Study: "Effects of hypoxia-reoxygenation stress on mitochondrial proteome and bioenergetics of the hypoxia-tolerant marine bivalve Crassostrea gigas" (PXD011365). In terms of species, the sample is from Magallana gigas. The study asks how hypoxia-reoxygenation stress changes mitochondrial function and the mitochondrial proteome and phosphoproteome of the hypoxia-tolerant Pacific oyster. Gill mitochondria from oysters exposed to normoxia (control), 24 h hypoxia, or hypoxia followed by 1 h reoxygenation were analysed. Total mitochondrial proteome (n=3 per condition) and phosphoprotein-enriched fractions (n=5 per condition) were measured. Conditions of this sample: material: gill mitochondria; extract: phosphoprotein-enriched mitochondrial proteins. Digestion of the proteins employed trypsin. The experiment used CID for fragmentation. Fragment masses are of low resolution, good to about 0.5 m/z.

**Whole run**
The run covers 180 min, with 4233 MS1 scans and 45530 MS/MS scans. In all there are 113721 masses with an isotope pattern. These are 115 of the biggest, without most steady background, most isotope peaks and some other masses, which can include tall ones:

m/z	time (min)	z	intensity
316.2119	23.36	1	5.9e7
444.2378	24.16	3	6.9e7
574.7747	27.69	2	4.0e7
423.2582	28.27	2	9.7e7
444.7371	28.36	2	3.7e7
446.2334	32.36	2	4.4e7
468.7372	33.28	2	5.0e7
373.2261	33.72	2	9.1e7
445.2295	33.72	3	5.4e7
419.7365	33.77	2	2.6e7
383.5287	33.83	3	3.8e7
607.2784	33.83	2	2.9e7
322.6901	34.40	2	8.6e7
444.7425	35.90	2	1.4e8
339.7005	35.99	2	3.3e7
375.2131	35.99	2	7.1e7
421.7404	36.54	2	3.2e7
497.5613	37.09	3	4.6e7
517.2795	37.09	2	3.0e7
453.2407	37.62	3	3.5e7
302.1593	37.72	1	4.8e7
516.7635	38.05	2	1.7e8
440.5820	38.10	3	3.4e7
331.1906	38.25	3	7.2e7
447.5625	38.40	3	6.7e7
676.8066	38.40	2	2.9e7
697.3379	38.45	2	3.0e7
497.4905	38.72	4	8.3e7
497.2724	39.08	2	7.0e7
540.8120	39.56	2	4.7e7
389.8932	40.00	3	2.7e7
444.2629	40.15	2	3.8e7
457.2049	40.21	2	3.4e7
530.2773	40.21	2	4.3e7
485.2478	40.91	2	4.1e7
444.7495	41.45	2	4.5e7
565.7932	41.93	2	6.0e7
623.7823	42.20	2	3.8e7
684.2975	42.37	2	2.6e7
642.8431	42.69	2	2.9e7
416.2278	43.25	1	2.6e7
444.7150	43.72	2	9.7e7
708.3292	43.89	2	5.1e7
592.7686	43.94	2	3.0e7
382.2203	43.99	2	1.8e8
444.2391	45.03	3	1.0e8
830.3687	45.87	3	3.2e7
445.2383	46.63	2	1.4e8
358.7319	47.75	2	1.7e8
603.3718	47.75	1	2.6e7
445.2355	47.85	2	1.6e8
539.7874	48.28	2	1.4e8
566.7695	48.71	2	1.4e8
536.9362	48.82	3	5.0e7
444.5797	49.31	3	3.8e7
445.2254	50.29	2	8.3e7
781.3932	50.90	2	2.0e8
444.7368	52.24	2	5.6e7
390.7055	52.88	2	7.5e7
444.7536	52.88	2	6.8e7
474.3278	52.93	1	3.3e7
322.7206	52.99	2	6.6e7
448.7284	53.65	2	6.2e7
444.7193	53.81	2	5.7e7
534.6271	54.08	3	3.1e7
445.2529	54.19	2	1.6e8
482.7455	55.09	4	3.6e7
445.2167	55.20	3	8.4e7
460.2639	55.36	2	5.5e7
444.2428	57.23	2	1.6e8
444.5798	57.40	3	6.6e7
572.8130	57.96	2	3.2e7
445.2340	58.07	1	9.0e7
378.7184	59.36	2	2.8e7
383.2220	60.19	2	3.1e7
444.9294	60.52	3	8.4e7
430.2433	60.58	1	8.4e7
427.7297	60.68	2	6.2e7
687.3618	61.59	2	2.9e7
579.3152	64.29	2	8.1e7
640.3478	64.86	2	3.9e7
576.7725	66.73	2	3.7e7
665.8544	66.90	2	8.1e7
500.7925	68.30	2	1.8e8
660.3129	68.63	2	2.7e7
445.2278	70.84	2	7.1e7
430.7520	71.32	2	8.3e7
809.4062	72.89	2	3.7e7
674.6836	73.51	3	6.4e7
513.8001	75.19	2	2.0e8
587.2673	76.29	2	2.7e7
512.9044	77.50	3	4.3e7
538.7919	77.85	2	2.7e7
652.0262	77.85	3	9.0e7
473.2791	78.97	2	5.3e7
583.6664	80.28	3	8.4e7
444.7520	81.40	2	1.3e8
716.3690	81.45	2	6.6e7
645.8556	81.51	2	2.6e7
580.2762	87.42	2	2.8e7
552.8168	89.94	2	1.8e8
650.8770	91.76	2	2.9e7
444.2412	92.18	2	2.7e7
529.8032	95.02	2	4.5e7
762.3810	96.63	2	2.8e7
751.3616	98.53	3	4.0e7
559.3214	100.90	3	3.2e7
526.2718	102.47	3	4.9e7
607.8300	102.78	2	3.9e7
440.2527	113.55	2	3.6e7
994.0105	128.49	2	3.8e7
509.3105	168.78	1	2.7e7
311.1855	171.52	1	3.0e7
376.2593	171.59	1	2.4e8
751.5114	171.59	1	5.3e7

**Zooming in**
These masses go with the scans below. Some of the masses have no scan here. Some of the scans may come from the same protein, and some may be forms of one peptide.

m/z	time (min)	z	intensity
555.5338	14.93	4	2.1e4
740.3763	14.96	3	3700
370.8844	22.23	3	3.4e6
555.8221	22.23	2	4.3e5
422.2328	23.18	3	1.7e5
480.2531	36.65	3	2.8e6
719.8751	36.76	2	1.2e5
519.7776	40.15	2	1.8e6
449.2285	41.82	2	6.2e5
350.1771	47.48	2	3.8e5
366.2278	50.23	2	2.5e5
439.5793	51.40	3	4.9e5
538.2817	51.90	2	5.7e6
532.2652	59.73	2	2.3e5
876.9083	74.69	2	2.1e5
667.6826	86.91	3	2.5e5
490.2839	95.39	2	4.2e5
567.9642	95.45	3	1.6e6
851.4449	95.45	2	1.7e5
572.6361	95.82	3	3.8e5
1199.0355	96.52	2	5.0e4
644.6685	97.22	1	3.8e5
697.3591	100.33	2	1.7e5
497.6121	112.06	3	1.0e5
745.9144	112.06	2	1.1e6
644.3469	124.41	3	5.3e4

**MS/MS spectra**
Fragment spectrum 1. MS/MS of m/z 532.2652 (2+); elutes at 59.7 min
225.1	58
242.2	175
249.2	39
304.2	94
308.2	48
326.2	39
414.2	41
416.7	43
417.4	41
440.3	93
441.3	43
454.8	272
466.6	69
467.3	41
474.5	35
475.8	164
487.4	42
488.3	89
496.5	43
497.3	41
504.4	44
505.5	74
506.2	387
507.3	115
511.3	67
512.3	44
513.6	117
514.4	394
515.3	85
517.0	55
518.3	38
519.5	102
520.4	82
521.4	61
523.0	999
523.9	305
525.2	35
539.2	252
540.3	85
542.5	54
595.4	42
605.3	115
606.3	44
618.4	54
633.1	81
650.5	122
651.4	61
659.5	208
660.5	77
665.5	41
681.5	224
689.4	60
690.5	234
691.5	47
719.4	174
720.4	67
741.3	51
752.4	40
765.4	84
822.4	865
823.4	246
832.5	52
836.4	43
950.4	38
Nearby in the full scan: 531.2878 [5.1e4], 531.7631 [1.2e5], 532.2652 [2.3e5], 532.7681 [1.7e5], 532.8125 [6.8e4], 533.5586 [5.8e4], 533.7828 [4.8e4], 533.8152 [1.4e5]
Interpreted peaks: 523.0: parent-H2O 2+; 822.4: y8; 823.4: y8 isotope; 242.2: b2; 475.8: y9 2+; 765.4: y7; 225.1: b2-NH3; 414.2: b4; 950.4: y9
Matches:
1. IQGDMGLAMK (95%)

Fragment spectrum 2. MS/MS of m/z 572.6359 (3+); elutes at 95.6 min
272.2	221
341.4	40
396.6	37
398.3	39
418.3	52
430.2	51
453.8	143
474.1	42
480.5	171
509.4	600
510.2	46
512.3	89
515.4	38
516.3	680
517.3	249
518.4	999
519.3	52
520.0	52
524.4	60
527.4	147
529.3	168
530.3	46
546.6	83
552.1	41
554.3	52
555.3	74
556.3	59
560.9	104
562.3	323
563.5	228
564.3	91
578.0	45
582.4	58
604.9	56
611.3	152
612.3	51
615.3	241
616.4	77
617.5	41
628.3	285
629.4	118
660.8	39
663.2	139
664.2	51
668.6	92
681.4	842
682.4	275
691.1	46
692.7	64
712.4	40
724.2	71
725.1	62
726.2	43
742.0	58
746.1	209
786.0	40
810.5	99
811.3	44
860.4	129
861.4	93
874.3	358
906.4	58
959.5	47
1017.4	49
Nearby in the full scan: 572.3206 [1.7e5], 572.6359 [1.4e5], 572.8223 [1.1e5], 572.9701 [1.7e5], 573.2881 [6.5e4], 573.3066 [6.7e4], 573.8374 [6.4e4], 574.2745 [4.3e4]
Interpreted peaks: 518.4: y10 2+; 681.4: b6; 509.4: y10-H2O 2+; 562.3: y5; 682.4: b6 isotope; 527.4: b10 2+; 453.8: b9 2+; 663.2: y6; 810.5: y7; 906.4: b9; 742.0: b14 2+; 582.4: b5; 418.3: b8 2+; 664.2: y6 isotope; 578.0: b11 2+; 811.3: y7 isotope
Matches:
1. HIIFAVPGAFTPGC(pam)SK (35%)
2. something unlisted (65%)

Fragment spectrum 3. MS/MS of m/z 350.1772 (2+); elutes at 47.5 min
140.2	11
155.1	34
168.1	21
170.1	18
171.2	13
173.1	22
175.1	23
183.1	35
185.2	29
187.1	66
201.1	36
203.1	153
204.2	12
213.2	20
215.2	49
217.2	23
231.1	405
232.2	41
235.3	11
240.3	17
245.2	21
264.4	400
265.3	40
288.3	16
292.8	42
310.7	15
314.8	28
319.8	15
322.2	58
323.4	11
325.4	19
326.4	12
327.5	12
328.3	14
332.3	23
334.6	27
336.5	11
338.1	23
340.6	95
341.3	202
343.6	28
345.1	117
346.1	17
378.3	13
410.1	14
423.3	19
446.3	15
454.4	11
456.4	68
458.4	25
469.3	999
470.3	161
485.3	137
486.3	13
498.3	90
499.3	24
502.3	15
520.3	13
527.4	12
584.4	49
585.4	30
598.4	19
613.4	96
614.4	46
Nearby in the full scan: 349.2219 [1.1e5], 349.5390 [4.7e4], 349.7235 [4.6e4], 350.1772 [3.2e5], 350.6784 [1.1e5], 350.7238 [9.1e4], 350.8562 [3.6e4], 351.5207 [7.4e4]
Interpreted peaks: no assignments
Matches: no confident match

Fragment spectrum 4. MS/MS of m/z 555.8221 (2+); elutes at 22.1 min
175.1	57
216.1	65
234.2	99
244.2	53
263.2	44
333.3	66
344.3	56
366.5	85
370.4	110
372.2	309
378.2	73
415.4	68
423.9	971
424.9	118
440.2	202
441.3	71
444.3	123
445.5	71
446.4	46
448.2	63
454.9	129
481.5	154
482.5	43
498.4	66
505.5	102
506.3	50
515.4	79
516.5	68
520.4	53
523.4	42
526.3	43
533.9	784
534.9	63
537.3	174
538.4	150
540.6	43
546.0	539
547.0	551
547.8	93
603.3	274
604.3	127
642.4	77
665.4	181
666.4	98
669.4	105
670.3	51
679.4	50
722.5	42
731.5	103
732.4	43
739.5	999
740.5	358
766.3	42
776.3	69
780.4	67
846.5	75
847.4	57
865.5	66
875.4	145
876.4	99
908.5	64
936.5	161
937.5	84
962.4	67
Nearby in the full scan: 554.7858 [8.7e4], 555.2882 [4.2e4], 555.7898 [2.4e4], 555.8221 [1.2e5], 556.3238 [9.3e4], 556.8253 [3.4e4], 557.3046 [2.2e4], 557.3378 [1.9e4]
Interpreted peaks: 739.5: y7; 547.0: parent-H2O 2+; 740.5: y7 isotope; 372.2: b3; 936.5: b9; 370.4: y7 2+; 505.5: y9 2+; 937.5: b9 isotope; 642.4: y6; 865.5: b8; 216.1: b2; 908.5: a9; 175.1: y1; 344.3: a3; 679.4: b6; 766.3: b7; 722.5: y7-NH3
Matches:
1. TNRPPLSVAR (99%)

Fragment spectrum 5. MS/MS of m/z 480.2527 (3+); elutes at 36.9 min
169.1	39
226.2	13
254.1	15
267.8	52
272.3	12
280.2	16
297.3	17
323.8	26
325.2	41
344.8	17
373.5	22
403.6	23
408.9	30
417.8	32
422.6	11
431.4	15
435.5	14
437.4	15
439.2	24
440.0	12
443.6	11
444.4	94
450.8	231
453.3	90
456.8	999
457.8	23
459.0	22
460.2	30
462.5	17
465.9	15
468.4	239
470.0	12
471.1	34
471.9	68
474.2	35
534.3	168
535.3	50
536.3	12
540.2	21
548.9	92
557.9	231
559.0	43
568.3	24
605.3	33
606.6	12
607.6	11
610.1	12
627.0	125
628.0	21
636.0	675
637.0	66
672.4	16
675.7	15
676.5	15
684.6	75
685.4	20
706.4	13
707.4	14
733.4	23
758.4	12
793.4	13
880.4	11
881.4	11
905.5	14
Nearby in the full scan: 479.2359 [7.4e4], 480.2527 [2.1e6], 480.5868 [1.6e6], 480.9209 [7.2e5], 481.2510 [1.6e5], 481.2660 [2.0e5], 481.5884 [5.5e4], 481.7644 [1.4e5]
Interpreted peaks: 456.8: y13 3+; 636.0: y12 2+; 557.9: y10 2+; 450.8: y13-H2O 3+; 534.3: y4; 627.0: y12-H2O 2+; 444.4: b10-H2O 2+; 548.9: y10-H2O 2+; 453.3: b10 2+; 684.6: y13 2+; 267.8: y4 2+; 535.3: y4 isotope; 325.2: b4; 169.1: b2; 605.3: y5; 417.8: b9 2+; 323.8: b7 2+; 733.4: b8
Matches:
1. APGVPHSSTAPYVR (99%)

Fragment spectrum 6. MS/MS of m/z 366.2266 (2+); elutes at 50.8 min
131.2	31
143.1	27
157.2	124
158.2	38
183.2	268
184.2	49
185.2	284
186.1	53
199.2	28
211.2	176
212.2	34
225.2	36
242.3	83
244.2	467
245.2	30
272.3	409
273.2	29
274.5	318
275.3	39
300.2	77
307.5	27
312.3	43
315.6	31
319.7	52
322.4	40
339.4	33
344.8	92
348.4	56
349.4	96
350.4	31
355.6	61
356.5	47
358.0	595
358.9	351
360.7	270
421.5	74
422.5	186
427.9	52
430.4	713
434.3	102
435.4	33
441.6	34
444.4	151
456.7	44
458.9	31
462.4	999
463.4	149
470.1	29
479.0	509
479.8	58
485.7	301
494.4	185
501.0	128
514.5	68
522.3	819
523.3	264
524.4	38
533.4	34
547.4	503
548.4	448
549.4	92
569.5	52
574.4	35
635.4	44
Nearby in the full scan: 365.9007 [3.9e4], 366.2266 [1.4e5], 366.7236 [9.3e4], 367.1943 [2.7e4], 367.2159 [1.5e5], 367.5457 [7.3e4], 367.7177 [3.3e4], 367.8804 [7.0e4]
Interpreted peaks: no assignments
Matches: no reliable match

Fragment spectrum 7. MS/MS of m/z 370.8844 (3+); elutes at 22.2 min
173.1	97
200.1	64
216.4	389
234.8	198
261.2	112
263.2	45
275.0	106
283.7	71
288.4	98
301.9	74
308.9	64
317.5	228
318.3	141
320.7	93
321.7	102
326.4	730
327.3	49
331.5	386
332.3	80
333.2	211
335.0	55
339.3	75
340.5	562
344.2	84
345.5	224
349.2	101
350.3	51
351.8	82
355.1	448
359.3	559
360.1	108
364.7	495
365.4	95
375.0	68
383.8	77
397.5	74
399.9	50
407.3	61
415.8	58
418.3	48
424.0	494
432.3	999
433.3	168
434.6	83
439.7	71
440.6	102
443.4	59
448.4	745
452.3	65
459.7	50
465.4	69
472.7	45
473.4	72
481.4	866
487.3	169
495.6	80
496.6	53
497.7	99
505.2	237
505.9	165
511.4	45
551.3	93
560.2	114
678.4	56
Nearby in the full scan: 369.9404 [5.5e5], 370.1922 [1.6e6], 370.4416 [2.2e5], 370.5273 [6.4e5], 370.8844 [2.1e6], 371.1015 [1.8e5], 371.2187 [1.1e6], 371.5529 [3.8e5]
Interpreted peaks: 432.3: y4; 448.4: y8 2+; 340.5: b6 2+; 216.4: b2; 345.5: y3; 433.3: y4 isotope; 275.0: b5-H2O 2+
Matches:
1. TNRPPLSVAR (99%)

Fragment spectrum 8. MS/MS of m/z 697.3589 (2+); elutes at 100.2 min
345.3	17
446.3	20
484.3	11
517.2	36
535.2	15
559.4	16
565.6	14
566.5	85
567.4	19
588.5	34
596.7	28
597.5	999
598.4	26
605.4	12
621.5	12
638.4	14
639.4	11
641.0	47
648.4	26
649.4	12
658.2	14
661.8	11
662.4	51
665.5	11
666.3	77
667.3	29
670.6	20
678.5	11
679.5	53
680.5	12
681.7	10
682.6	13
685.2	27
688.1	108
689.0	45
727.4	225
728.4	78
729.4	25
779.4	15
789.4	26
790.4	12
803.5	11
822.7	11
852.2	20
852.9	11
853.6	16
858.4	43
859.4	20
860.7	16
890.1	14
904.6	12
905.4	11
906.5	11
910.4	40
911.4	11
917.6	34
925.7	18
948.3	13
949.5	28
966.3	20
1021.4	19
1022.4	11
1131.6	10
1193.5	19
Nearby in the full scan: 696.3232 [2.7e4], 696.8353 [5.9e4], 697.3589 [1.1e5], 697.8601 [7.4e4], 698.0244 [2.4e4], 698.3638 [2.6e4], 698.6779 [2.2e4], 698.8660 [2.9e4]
Interpreted peaks: 597.5: y10 2+; 641.0: y11 2+; 949.5: y8; 789.4: y7; 790.4: y7 isotope
Matches:
1. LSPFC(cam)TELTGIR (99%)

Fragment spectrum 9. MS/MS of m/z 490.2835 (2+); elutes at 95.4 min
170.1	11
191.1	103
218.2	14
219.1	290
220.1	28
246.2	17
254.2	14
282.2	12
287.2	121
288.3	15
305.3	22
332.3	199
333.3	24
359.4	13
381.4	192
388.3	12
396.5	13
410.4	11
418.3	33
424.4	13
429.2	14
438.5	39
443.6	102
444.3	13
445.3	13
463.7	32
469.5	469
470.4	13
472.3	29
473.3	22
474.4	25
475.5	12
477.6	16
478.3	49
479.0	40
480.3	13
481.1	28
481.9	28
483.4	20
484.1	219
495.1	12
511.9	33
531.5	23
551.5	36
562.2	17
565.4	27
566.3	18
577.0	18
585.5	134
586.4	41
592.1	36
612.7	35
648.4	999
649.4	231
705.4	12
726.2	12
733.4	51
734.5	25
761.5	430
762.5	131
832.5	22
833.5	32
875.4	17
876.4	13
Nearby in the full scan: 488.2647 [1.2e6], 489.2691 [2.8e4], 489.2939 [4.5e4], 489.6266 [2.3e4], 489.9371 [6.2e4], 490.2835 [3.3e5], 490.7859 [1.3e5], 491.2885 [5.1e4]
Interpreted peaks: 648.4: y5; 761.5: y6; 219.1: b2; 649.4: y5 isotope; 332.3: b3; 381.4: y6 2+; 762.5: y6 isotope; 191.1: a2; 551.5: y4; 833.5: b7; 832.5: y7
Matches:
1. FALPYLQK (99%)

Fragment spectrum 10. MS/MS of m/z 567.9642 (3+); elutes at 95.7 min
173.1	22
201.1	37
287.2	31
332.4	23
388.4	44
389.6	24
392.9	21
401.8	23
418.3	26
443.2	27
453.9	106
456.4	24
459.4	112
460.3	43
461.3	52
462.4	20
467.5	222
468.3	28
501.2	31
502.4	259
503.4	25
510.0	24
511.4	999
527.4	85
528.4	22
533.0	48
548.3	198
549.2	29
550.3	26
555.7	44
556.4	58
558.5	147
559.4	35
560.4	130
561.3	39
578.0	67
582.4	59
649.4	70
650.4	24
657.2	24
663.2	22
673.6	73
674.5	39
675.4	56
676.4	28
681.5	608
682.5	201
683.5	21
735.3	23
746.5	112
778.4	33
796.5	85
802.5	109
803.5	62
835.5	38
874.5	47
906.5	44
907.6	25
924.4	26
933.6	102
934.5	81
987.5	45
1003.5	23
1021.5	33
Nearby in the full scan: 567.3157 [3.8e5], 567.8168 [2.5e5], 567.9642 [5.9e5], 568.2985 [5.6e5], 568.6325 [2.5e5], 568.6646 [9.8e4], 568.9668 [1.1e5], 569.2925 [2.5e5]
Interpreted peaks: 511.4: b4 or y10 2+; 681.5: b6; 502.4: y10-H2O 2+; 682.5: b6 isotope; 548.3: y5; 453.9: b9 2+ or y9-H2O 2+; 527.4: b10 2+; 796.5: y7; 649.4: y6; 578.0: b11 2+; 582.4: b5; 835.5: b8; 1021.5: y10; 549.2: y5 isotope; 418.3: b8 2+; 924.4: y9; 650.4: y6 isotope; 1003.5: y10-H2O
Matches:
1. HIIFAVPGAFTPGC(cam)SK (99%)

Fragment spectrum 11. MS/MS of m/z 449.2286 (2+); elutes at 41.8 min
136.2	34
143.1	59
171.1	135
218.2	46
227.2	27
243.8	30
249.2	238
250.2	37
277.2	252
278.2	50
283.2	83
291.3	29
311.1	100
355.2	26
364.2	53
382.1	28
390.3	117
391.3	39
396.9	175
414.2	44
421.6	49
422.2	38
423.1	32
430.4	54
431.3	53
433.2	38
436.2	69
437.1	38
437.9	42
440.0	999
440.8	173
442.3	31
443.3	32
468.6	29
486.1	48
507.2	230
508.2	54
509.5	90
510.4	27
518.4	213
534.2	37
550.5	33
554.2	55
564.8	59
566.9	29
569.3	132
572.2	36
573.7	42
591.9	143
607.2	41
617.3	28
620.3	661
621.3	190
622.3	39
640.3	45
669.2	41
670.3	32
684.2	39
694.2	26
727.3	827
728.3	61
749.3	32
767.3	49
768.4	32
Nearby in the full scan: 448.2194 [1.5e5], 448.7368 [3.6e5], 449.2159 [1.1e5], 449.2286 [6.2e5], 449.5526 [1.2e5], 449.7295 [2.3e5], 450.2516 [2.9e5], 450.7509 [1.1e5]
Interpreted peaks: 440.0: parent-H2O 2+; 727.3: y7; 171.1: b2; 569.3: y5; 311.1: b4-H2O; 728.3: y7 isotope; 143.1: a2; 640.3: y6; 607.2: b6; 422.2: y4; 291.3: y3; 694.2: b7
Matches:
1. AVSAFMSGK (99%)

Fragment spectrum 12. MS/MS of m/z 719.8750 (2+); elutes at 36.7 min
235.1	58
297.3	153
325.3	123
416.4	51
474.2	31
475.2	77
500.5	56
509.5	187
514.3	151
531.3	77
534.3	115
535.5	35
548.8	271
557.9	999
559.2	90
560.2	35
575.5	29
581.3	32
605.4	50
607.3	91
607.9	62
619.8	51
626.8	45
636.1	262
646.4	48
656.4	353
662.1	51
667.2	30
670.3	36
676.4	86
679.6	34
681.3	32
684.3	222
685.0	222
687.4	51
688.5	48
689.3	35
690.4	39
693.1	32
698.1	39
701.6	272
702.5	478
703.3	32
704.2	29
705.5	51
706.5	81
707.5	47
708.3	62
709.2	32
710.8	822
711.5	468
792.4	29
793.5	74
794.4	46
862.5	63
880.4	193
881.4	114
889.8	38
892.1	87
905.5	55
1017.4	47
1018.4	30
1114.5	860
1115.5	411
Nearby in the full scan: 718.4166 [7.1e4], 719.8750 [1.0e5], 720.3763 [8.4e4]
The same neutral mass as scan 5, in a different charge state and at about the same time. Shared peaks include that scan's b4, y4, y5, y10 2+, y12 2+ and y13 2+.
Interpreted peaks: 557.9: y10 2+; 1114.5: y10; 710.8: parent-H2O 2+; 1115.5: y10 isotope; 548.8: y10-H2O 2+; 636.1: y12 2+; 684.3: y13 2+; 880.4: y8; 509.5: y9 2+; 297.3: a4; 325.3: b4; 534.3: y4; 881.4: y8 isotope; 607.3: y11 2+; 706.5: y6; 531.3: a6; 793.5: y7; 862.5: y8-H2O; 905.5: b10; 605.4: y5; 646.4: b7; 707.5: y6 isotope; 1017.4: y9; 794.4: y7 isotope; 1018.4: y9 isotope
Matches:
1. APGVPHSSTAPYVR (99%)

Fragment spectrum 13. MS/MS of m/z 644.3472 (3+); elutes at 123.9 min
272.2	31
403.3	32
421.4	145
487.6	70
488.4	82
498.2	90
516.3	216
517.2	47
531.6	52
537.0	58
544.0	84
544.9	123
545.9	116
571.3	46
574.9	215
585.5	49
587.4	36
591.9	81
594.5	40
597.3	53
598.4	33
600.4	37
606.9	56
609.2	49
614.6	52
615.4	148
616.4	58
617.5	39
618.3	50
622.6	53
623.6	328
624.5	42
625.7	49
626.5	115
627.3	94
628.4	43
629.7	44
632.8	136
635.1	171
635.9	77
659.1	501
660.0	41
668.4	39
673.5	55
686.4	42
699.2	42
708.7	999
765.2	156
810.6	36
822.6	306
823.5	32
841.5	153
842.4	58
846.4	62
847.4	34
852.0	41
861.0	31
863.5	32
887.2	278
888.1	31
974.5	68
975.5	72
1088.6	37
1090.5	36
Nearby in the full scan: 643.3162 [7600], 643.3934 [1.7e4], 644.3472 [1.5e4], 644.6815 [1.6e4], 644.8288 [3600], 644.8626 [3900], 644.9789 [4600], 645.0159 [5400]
Interpreted peaks: 708.7: y13 2+ or b14 2+; 659.1: y12 2+; 623.6: y11 2+; 822.6: y15 2+; 887.2: y16 2+; 516.3: y4 or b5; 574.9: y10 2+; 765.2: y14 2+ or b15 2+; 841.5: y7; 615.4: b6; 421.4: y7 2+; 498.2: b5-H2O or y4-H2O; 591.9: y16 3+; 616.4: b6 isotope; 842.4: y7 isotope; 597.3: b6-H2O; 686.4: b7; 594.5: b12 2+; 668.4: b7-H2O; 1090.5: b11; 272.2: y2-H2O
Matches:
1. GTEDIVAPHGIPLDLLDR (99%)

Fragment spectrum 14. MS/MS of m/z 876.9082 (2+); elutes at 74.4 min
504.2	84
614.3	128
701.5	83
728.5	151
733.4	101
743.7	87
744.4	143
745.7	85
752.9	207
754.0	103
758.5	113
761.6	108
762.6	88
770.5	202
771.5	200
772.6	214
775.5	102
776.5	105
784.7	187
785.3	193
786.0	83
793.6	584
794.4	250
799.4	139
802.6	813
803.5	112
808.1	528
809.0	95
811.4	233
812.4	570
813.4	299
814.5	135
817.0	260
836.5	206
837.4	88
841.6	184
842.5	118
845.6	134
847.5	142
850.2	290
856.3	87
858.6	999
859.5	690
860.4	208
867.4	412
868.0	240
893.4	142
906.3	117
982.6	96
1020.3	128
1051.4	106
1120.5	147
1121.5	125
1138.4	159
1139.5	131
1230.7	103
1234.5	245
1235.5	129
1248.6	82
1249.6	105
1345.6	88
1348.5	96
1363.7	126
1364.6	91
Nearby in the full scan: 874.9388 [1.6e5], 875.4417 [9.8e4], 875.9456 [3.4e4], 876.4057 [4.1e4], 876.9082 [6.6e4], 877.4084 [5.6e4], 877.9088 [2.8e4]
Interpreted peaks: 1234.5: b11; 868.0: parent-H2O 2+; 847.5: y8; 1235.5: b11 isotope; 614.3: y6-H2O; 1020.3: b9; 906.3: b8; 776.5: y14 2+; 775.5: b7; 733.4: y7; 1348.5: b12
Matches:
1. NSKDDTNMNTINSSVL (95%)

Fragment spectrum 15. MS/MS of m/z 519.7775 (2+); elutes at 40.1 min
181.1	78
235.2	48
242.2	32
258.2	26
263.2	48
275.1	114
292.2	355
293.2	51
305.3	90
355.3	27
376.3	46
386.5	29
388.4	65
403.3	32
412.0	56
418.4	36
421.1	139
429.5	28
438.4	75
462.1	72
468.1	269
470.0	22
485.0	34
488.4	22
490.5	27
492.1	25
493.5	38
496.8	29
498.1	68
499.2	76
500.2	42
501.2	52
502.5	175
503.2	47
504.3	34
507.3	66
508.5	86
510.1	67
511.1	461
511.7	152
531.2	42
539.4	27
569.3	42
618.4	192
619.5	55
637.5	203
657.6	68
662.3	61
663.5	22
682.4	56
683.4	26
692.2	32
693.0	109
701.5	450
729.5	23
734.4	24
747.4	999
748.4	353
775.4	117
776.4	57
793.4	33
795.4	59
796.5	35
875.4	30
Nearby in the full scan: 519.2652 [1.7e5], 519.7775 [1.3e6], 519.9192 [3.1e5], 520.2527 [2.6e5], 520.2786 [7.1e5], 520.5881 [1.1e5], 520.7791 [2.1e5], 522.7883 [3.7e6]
Interpreted peaks: 747.4: y7; 511.1: parent-H2O 2+; 292.2: b2; 748.4: y7 isotope; 618.4: y6; 511.7: parent-NH3 2+; 421.1: b3; 275.1: b2-NH3; 305.3: y3; 619.5: y6 isotope; 403.3: b3-H2O; 734.4: b6; 729.5: y7-H2O
Matches:
1. YQEVTIGTK (95%)

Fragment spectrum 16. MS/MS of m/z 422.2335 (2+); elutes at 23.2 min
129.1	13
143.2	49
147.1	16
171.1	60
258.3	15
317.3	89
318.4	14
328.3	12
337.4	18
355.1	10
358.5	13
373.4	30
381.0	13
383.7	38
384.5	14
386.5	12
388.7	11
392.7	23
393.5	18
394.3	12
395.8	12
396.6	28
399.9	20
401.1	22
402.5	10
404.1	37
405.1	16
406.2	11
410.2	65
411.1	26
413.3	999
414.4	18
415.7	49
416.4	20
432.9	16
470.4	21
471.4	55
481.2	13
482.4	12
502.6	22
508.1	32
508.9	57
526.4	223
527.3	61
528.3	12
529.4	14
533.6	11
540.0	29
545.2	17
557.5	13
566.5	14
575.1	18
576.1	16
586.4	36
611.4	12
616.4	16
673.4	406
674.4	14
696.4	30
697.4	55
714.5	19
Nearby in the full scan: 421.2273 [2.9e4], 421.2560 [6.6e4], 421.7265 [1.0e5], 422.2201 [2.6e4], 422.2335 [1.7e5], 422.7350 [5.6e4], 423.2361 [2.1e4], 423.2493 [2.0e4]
Interpreted peaks: 413.3: parent-H2O 2+; 673.4: y6; 171.1: b2; 471.4: y4; 697.4: b7; 143.2: a2; 586.4: y5; 674.4: y6 isotope
Matches:
1. GLSDPQVK (50%)
2. GISLYYK (10%)
3. something unlisted (40%)

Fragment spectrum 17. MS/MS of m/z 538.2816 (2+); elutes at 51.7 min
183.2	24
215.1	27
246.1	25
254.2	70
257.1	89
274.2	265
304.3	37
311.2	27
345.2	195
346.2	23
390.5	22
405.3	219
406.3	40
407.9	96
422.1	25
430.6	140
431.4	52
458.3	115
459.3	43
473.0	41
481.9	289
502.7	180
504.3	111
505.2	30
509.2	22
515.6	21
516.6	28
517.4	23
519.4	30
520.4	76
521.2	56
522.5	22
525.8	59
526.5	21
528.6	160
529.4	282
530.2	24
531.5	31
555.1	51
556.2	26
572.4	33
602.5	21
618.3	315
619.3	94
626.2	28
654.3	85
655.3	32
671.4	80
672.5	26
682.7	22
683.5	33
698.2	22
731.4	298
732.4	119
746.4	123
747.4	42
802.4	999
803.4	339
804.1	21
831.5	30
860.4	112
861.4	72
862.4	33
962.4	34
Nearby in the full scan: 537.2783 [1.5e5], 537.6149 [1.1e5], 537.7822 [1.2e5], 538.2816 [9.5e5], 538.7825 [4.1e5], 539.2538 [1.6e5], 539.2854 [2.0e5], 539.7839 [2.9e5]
Interpreted peaks: 802.4: y7; 803.4: y7 isotope; 618.3: y5; 731.4: y6; 481.9: y8 2+; 529.4: parent-H2O 2+; 274.2: b2; 405.3: y3; 345.2: b3; 732.4: y6 isotope; 458.3: b4; 504.3: y4; 619.3: y5 isotope; 257.1: b2-NH3; 654.3: b6-NH3; 671.4: b6; 459.3: b4 isotope; 406.3: y3 isotope; 304.3: y2; 962.4: y8; 572.4: b5; 655.3: b6-NH3 isotope; 505.2: y4 isotope; 672.5: b6 isotope; 246.1: a2
Matches:
1. LC(cam)ALNVTER (99%)

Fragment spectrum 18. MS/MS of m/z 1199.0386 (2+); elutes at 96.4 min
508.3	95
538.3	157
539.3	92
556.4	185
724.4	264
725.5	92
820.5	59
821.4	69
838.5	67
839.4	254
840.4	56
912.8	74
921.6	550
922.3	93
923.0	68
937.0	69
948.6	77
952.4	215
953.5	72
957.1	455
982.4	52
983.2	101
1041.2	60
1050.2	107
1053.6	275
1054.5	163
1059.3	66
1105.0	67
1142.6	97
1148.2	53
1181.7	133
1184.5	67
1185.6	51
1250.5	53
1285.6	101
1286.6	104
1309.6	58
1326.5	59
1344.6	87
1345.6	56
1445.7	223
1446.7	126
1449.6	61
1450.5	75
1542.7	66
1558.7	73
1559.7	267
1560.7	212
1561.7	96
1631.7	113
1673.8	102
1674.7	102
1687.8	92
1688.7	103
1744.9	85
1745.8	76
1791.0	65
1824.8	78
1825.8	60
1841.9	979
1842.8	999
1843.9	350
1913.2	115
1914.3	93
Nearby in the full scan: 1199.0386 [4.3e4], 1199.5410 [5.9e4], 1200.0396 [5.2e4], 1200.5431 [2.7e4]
Interpreted peaks: 1842.8: y17 isotope; 1841.9: y17; 921.6: y17 2+; 957.1: y18 2+; 1053.6: y9; 1559.7: y13; 724.4: y6; 839.4: y7; 1445.7: y12 or b15; 952.4: b11 or y8; 1560.7: y13 isotope; 556.4: b6; 1054.5: y9 isotope; 538.3: b6-H2O; 1050.2: y20 2+; 1688.7: y15 isotope; 1673.8: b17; 1674.7: b17 isotope; 1285.6: y11; 1142.6: y22 2+; 508.3: y4; 1687.8: y15; 725.5: y6 isotope; 1344.6: b14; 1744.9: y16; 1824.8: y17-NH3; 1745.8: y16 isotope; 1558.7: b16; 838.5: b10; 1105.0: y21-H2O 2+; 1184.5: y10; 1542.7: y13-NH3; 1041.2: y20-H2O 2+; 1825.8: y17-NH3 isotope; 1326.5: b14-H2O; 820.5: b10-H2O; 840.4: y7 isotope; 1345.6: b14 isotope
Matches:
1. LGQGEAPGGANC(cam)TMTLDSEDFVK (99%)

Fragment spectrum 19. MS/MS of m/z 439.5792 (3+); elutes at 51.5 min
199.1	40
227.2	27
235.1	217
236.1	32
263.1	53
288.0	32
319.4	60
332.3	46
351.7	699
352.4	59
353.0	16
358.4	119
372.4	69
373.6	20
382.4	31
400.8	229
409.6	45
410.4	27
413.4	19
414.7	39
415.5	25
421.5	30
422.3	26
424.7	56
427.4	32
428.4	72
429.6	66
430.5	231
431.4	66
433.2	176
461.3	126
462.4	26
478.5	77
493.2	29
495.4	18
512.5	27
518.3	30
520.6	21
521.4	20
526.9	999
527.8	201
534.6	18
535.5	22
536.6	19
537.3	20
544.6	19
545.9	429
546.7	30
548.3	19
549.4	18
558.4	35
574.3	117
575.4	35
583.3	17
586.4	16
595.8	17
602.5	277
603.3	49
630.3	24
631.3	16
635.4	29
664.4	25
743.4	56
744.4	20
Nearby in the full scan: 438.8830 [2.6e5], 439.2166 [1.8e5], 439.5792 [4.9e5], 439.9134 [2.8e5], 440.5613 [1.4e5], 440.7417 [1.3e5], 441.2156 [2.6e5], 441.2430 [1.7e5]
Interpreted peaks: 545.9: y9 2+; 602.5: y10 2+; 461.3: y4; 358.4: y9-H2O 3+; 574.3: y5; 743.4: b6; 332.3: y3; 199.1: a2; 575.4: y5 isotope; 227.2: b2; 462.4: y4 isotope; 630.3: b5; 744.4: b6 isotope
Matches:
1. ILKDC(cam)LLEGQK (90%)

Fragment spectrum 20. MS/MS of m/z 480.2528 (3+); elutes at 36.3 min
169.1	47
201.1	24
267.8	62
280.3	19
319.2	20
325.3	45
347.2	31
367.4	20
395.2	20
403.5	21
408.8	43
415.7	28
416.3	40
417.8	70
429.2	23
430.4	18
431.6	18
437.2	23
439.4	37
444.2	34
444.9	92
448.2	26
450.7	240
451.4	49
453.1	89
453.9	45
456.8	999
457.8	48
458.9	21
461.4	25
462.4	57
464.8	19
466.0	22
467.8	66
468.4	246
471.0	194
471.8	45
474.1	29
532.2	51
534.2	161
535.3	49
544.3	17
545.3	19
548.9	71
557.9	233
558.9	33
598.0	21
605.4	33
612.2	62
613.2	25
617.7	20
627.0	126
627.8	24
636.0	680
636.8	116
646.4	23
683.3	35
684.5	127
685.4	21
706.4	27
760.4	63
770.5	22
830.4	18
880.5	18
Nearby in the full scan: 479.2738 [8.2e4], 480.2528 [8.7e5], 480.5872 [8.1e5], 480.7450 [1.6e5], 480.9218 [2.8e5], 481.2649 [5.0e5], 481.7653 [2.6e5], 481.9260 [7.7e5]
Same precursor as scan 5. Recurring here: scan 5's b9 2+, b10 2+, y4, y5, y10 2+, y12 2+, y13 2+ and y13 3+.
Interpreted peaks: 456.8: y13 3+; 636.0: y12 2+; 450.7: y13-H2O 3+; 557.9: y10 2+; 534.2: y4; 684.5: y13 2+; 627.0: y12-H2O 2+; 453.1: b10 2+; 417.8: b9 2+; 535.3: y4 isotope; 169.1: b2; 325.3: b4; 605.4: y5; 706.4: y6; 646.4: b7; 437.2: y3; 880.5: y8
Matches:
1. APGVPHSSTAPYVR (99%)

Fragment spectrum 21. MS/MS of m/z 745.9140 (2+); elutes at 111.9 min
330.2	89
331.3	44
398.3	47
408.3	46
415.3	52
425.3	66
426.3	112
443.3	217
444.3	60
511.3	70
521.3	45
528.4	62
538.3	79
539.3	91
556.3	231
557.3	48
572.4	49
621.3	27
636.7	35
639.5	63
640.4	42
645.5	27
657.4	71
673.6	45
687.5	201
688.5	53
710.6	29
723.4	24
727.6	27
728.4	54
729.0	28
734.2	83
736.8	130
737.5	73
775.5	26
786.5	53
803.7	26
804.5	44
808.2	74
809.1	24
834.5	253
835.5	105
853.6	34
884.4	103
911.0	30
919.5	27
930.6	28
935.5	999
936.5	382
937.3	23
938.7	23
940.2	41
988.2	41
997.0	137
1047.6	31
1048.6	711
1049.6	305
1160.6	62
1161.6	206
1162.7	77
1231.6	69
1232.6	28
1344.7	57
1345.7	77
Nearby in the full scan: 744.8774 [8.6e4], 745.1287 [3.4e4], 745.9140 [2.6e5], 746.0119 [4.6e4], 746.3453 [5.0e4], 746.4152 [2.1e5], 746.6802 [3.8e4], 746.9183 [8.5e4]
Interpreted peaks: 935.5: y8; 1048.6: y9; 936.5: y8 isotope; 1049.6: y9 isotope; 834.5: y7; 556.3: b6; 443.3: b5; 1161.6: y10; 687.5: y6; 736.8: parent-H2O 2+; 426.3: b5-NH3; 835.5: y7 isotope; 539.3: b6-NH3; 330.2: b4; 538.3: b6-H2O; 1162.7: y10 isotope; 657.4: b7; 1231.6: b12; 425.3: b5-H2O; 639.5: b7-H2O; 528.4: a6; 1160.6: b11; 444.3: y4; 1344.7: b13; 688.5: y6 isotope; 786.5: b8-H2O; 415.3: a5; 572.4: y5; 557.3: b6 isotope; 804.5: b8; 1047.6: b10; 1232.6: b12 isotope; 919.5: b9; 645.5: y11 2+
Matches:
1. SGGQIITFDQLALK (99%)

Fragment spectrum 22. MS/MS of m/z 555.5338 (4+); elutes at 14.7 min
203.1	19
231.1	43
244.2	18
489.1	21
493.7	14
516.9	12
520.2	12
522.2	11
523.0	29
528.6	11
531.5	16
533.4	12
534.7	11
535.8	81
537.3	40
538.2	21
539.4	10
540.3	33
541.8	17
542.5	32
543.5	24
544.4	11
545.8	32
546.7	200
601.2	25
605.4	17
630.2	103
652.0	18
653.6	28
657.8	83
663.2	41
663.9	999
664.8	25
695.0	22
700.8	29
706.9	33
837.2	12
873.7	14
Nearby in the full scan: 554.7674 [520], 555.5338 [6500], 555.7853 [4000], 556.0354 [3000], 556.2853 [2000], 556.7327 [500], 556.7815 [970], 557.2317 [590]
Interpreted peaks: 663.9: y20 3+; 630.2: y6 or y19 3+; 657.8: y20-H2O 3+; 231.1: b2; 706.9: y21 3+; 601.2: y18 3+
Matches:
1. TETSSSTTSKPRPASATVGEPK (90%)

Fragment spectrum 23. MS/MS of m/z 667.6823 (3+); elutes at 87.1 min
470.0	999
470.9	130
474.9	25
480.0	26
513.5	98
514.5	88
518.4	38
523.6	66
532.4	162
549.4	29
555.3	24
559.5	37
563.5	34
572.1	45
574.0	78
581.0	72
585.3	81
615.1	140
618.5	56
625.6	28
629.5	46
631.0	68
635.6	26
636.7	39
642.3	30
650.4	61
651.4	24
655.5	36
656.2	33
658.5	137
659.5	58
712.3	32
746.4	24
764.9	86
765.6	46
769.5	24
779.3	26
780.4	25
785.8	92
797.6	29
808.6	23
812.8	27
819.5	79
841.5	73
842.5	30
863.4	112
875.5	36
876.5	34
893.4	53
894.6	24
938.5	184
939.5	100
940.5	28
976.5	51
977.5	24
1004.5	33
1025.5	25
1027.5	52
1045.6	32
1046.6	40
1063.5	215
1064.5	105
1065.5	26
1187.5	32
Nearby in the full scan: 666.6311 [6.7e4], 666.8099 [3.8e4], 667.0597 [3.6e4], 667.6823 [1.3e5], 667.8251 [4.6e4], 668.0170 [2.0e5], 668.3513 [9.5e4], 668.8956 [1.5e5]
Interpreted peaks: 470.0: y8 2+; 1063.5: b10; 938.5: y8; 532.4: b10 2+; 863.4: b8; 1064.5: b10 isotope; 939.5: y8 isotope; 513.5: y9 2+; 841.5: y7; 976.5: b9; 1045.6: b10-H2O; 842.5: y7 isotope; 1025.5: y9; 977.5: b9 isotope
Matches:
1. SSNPHILNISPPLNMNPR (99%)

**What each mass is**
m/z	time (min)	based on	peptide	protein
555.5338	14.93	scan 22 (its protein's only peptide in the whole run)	TETSSSTTSKPRPASATVGEPK	Microtubule-associated protein futsch (K1PNL0) (rests on one peptide)
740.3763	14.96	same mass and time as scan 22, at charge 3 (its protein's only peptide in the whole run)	TETSSSTTSKPRPASATVGEPK	Microtubule-associated protein futsch (K1PNL0) (rests on one peptide)
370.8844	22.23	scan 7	TNRPPLSVAR	rpl18
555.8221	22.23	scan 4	TNRPPLSVAR	rpl18
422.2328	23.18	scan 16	GLSDPQVK (uncertain)	Copper transport protein (A0A8W8LHJ7), if the peptide is right
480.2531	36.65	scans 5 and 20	APGVPHSSTAPYVR	rpl18
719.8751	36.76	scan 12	APGVPHSSTAPYVR	rpl18
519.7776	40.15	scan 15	YQEVTIGTK	Copper transport protein (A0A8W8LHJ7)
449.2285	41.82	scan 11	AVSAFMSGK	Hydroxysteroid dehydrogenase-like protein 2 (K1QC27)
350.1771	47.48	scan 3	unassigned	-
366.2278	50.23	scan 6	unassigned	-
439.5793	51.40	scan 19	ILKDC(cam)LLEGQK	Large ribosomal subunit protein uL22m (A0A8W8LEZ6)
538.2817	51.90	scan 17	LC(cam)ALNVTER	rpl18
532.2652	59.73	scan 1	IQGDMGLAMK	Hydroxysteroid dehydrogenase-like protein 2 (K1QC27)
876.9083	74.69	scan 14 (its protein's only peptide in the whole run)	NSKDDTNMNTINSSVL	CWH43-like N-terminal domain-containing protein (A0A8W8NNE0) (rests on one peptide)
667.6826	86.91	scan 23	SSNPHILNISPPLNMNPR	Hydroxysteroid dehydrogenase-like protein 2 (K1QC27)
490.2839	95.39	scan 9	FALPYLQK	Hydroxysteroid dehydrogenase-like protein 2 (K1QC27)
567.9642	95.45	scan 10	HIIFAVPGAFTPGC(cam)SK	Peroxiredoxin-5 (K1R7F8)
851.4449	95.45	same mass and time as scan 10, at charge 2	HIIFAVPGAFTPGC(cam)SK	Peroxiredoxin-5 (K1R7F8)
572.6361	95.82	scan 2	HIIFAVPGAFTPGC(pam)SK (only a guess)	Peroxiredoxin-5 (K1R7F8), if the peptide is right
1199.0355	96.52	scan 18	LGQGEAPGGANC(cam)TMTLDSEDFVK	Hydroxysteroid dehydrogenase-like protein 2 (K1QC27)
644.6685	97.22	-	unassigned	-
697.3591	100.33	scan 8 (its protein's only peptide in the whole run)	LSPFC(cam)TELTGIR	Exonuclease domain-containing protein (A0A8W8JAT9) (rests on one peptide)
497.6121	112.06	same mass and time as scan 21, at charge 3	SGGQIITFDQLALK	rpl18
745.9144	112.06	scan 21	SGGQIITFDQLALK	rpl18
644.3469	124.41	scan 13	GTEDIVAPHGIPLDLLDR	RuvB-like helicase (A0A8W8M0T8)

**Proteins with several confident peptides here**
- Scans 1, 9, 11, 18 and 23: 5 peptides of Hydroxysteroid dehydrogenase-like protein 2 (CGI_10023479, K1QC27, Magallana gigas). These scans cover residues 148-173, 368-390, 398-406 and 409-418 of its 431 residues.
- Scans 4, 5, 7, 12, 17, 20 and 21: 4 peptides of Ribosomal protein L18 (rpl18, Q70MP0, Magallana gigas). These scans cover residues 58-67, 102-110, 118-131 and 157-170 of its 190 residues.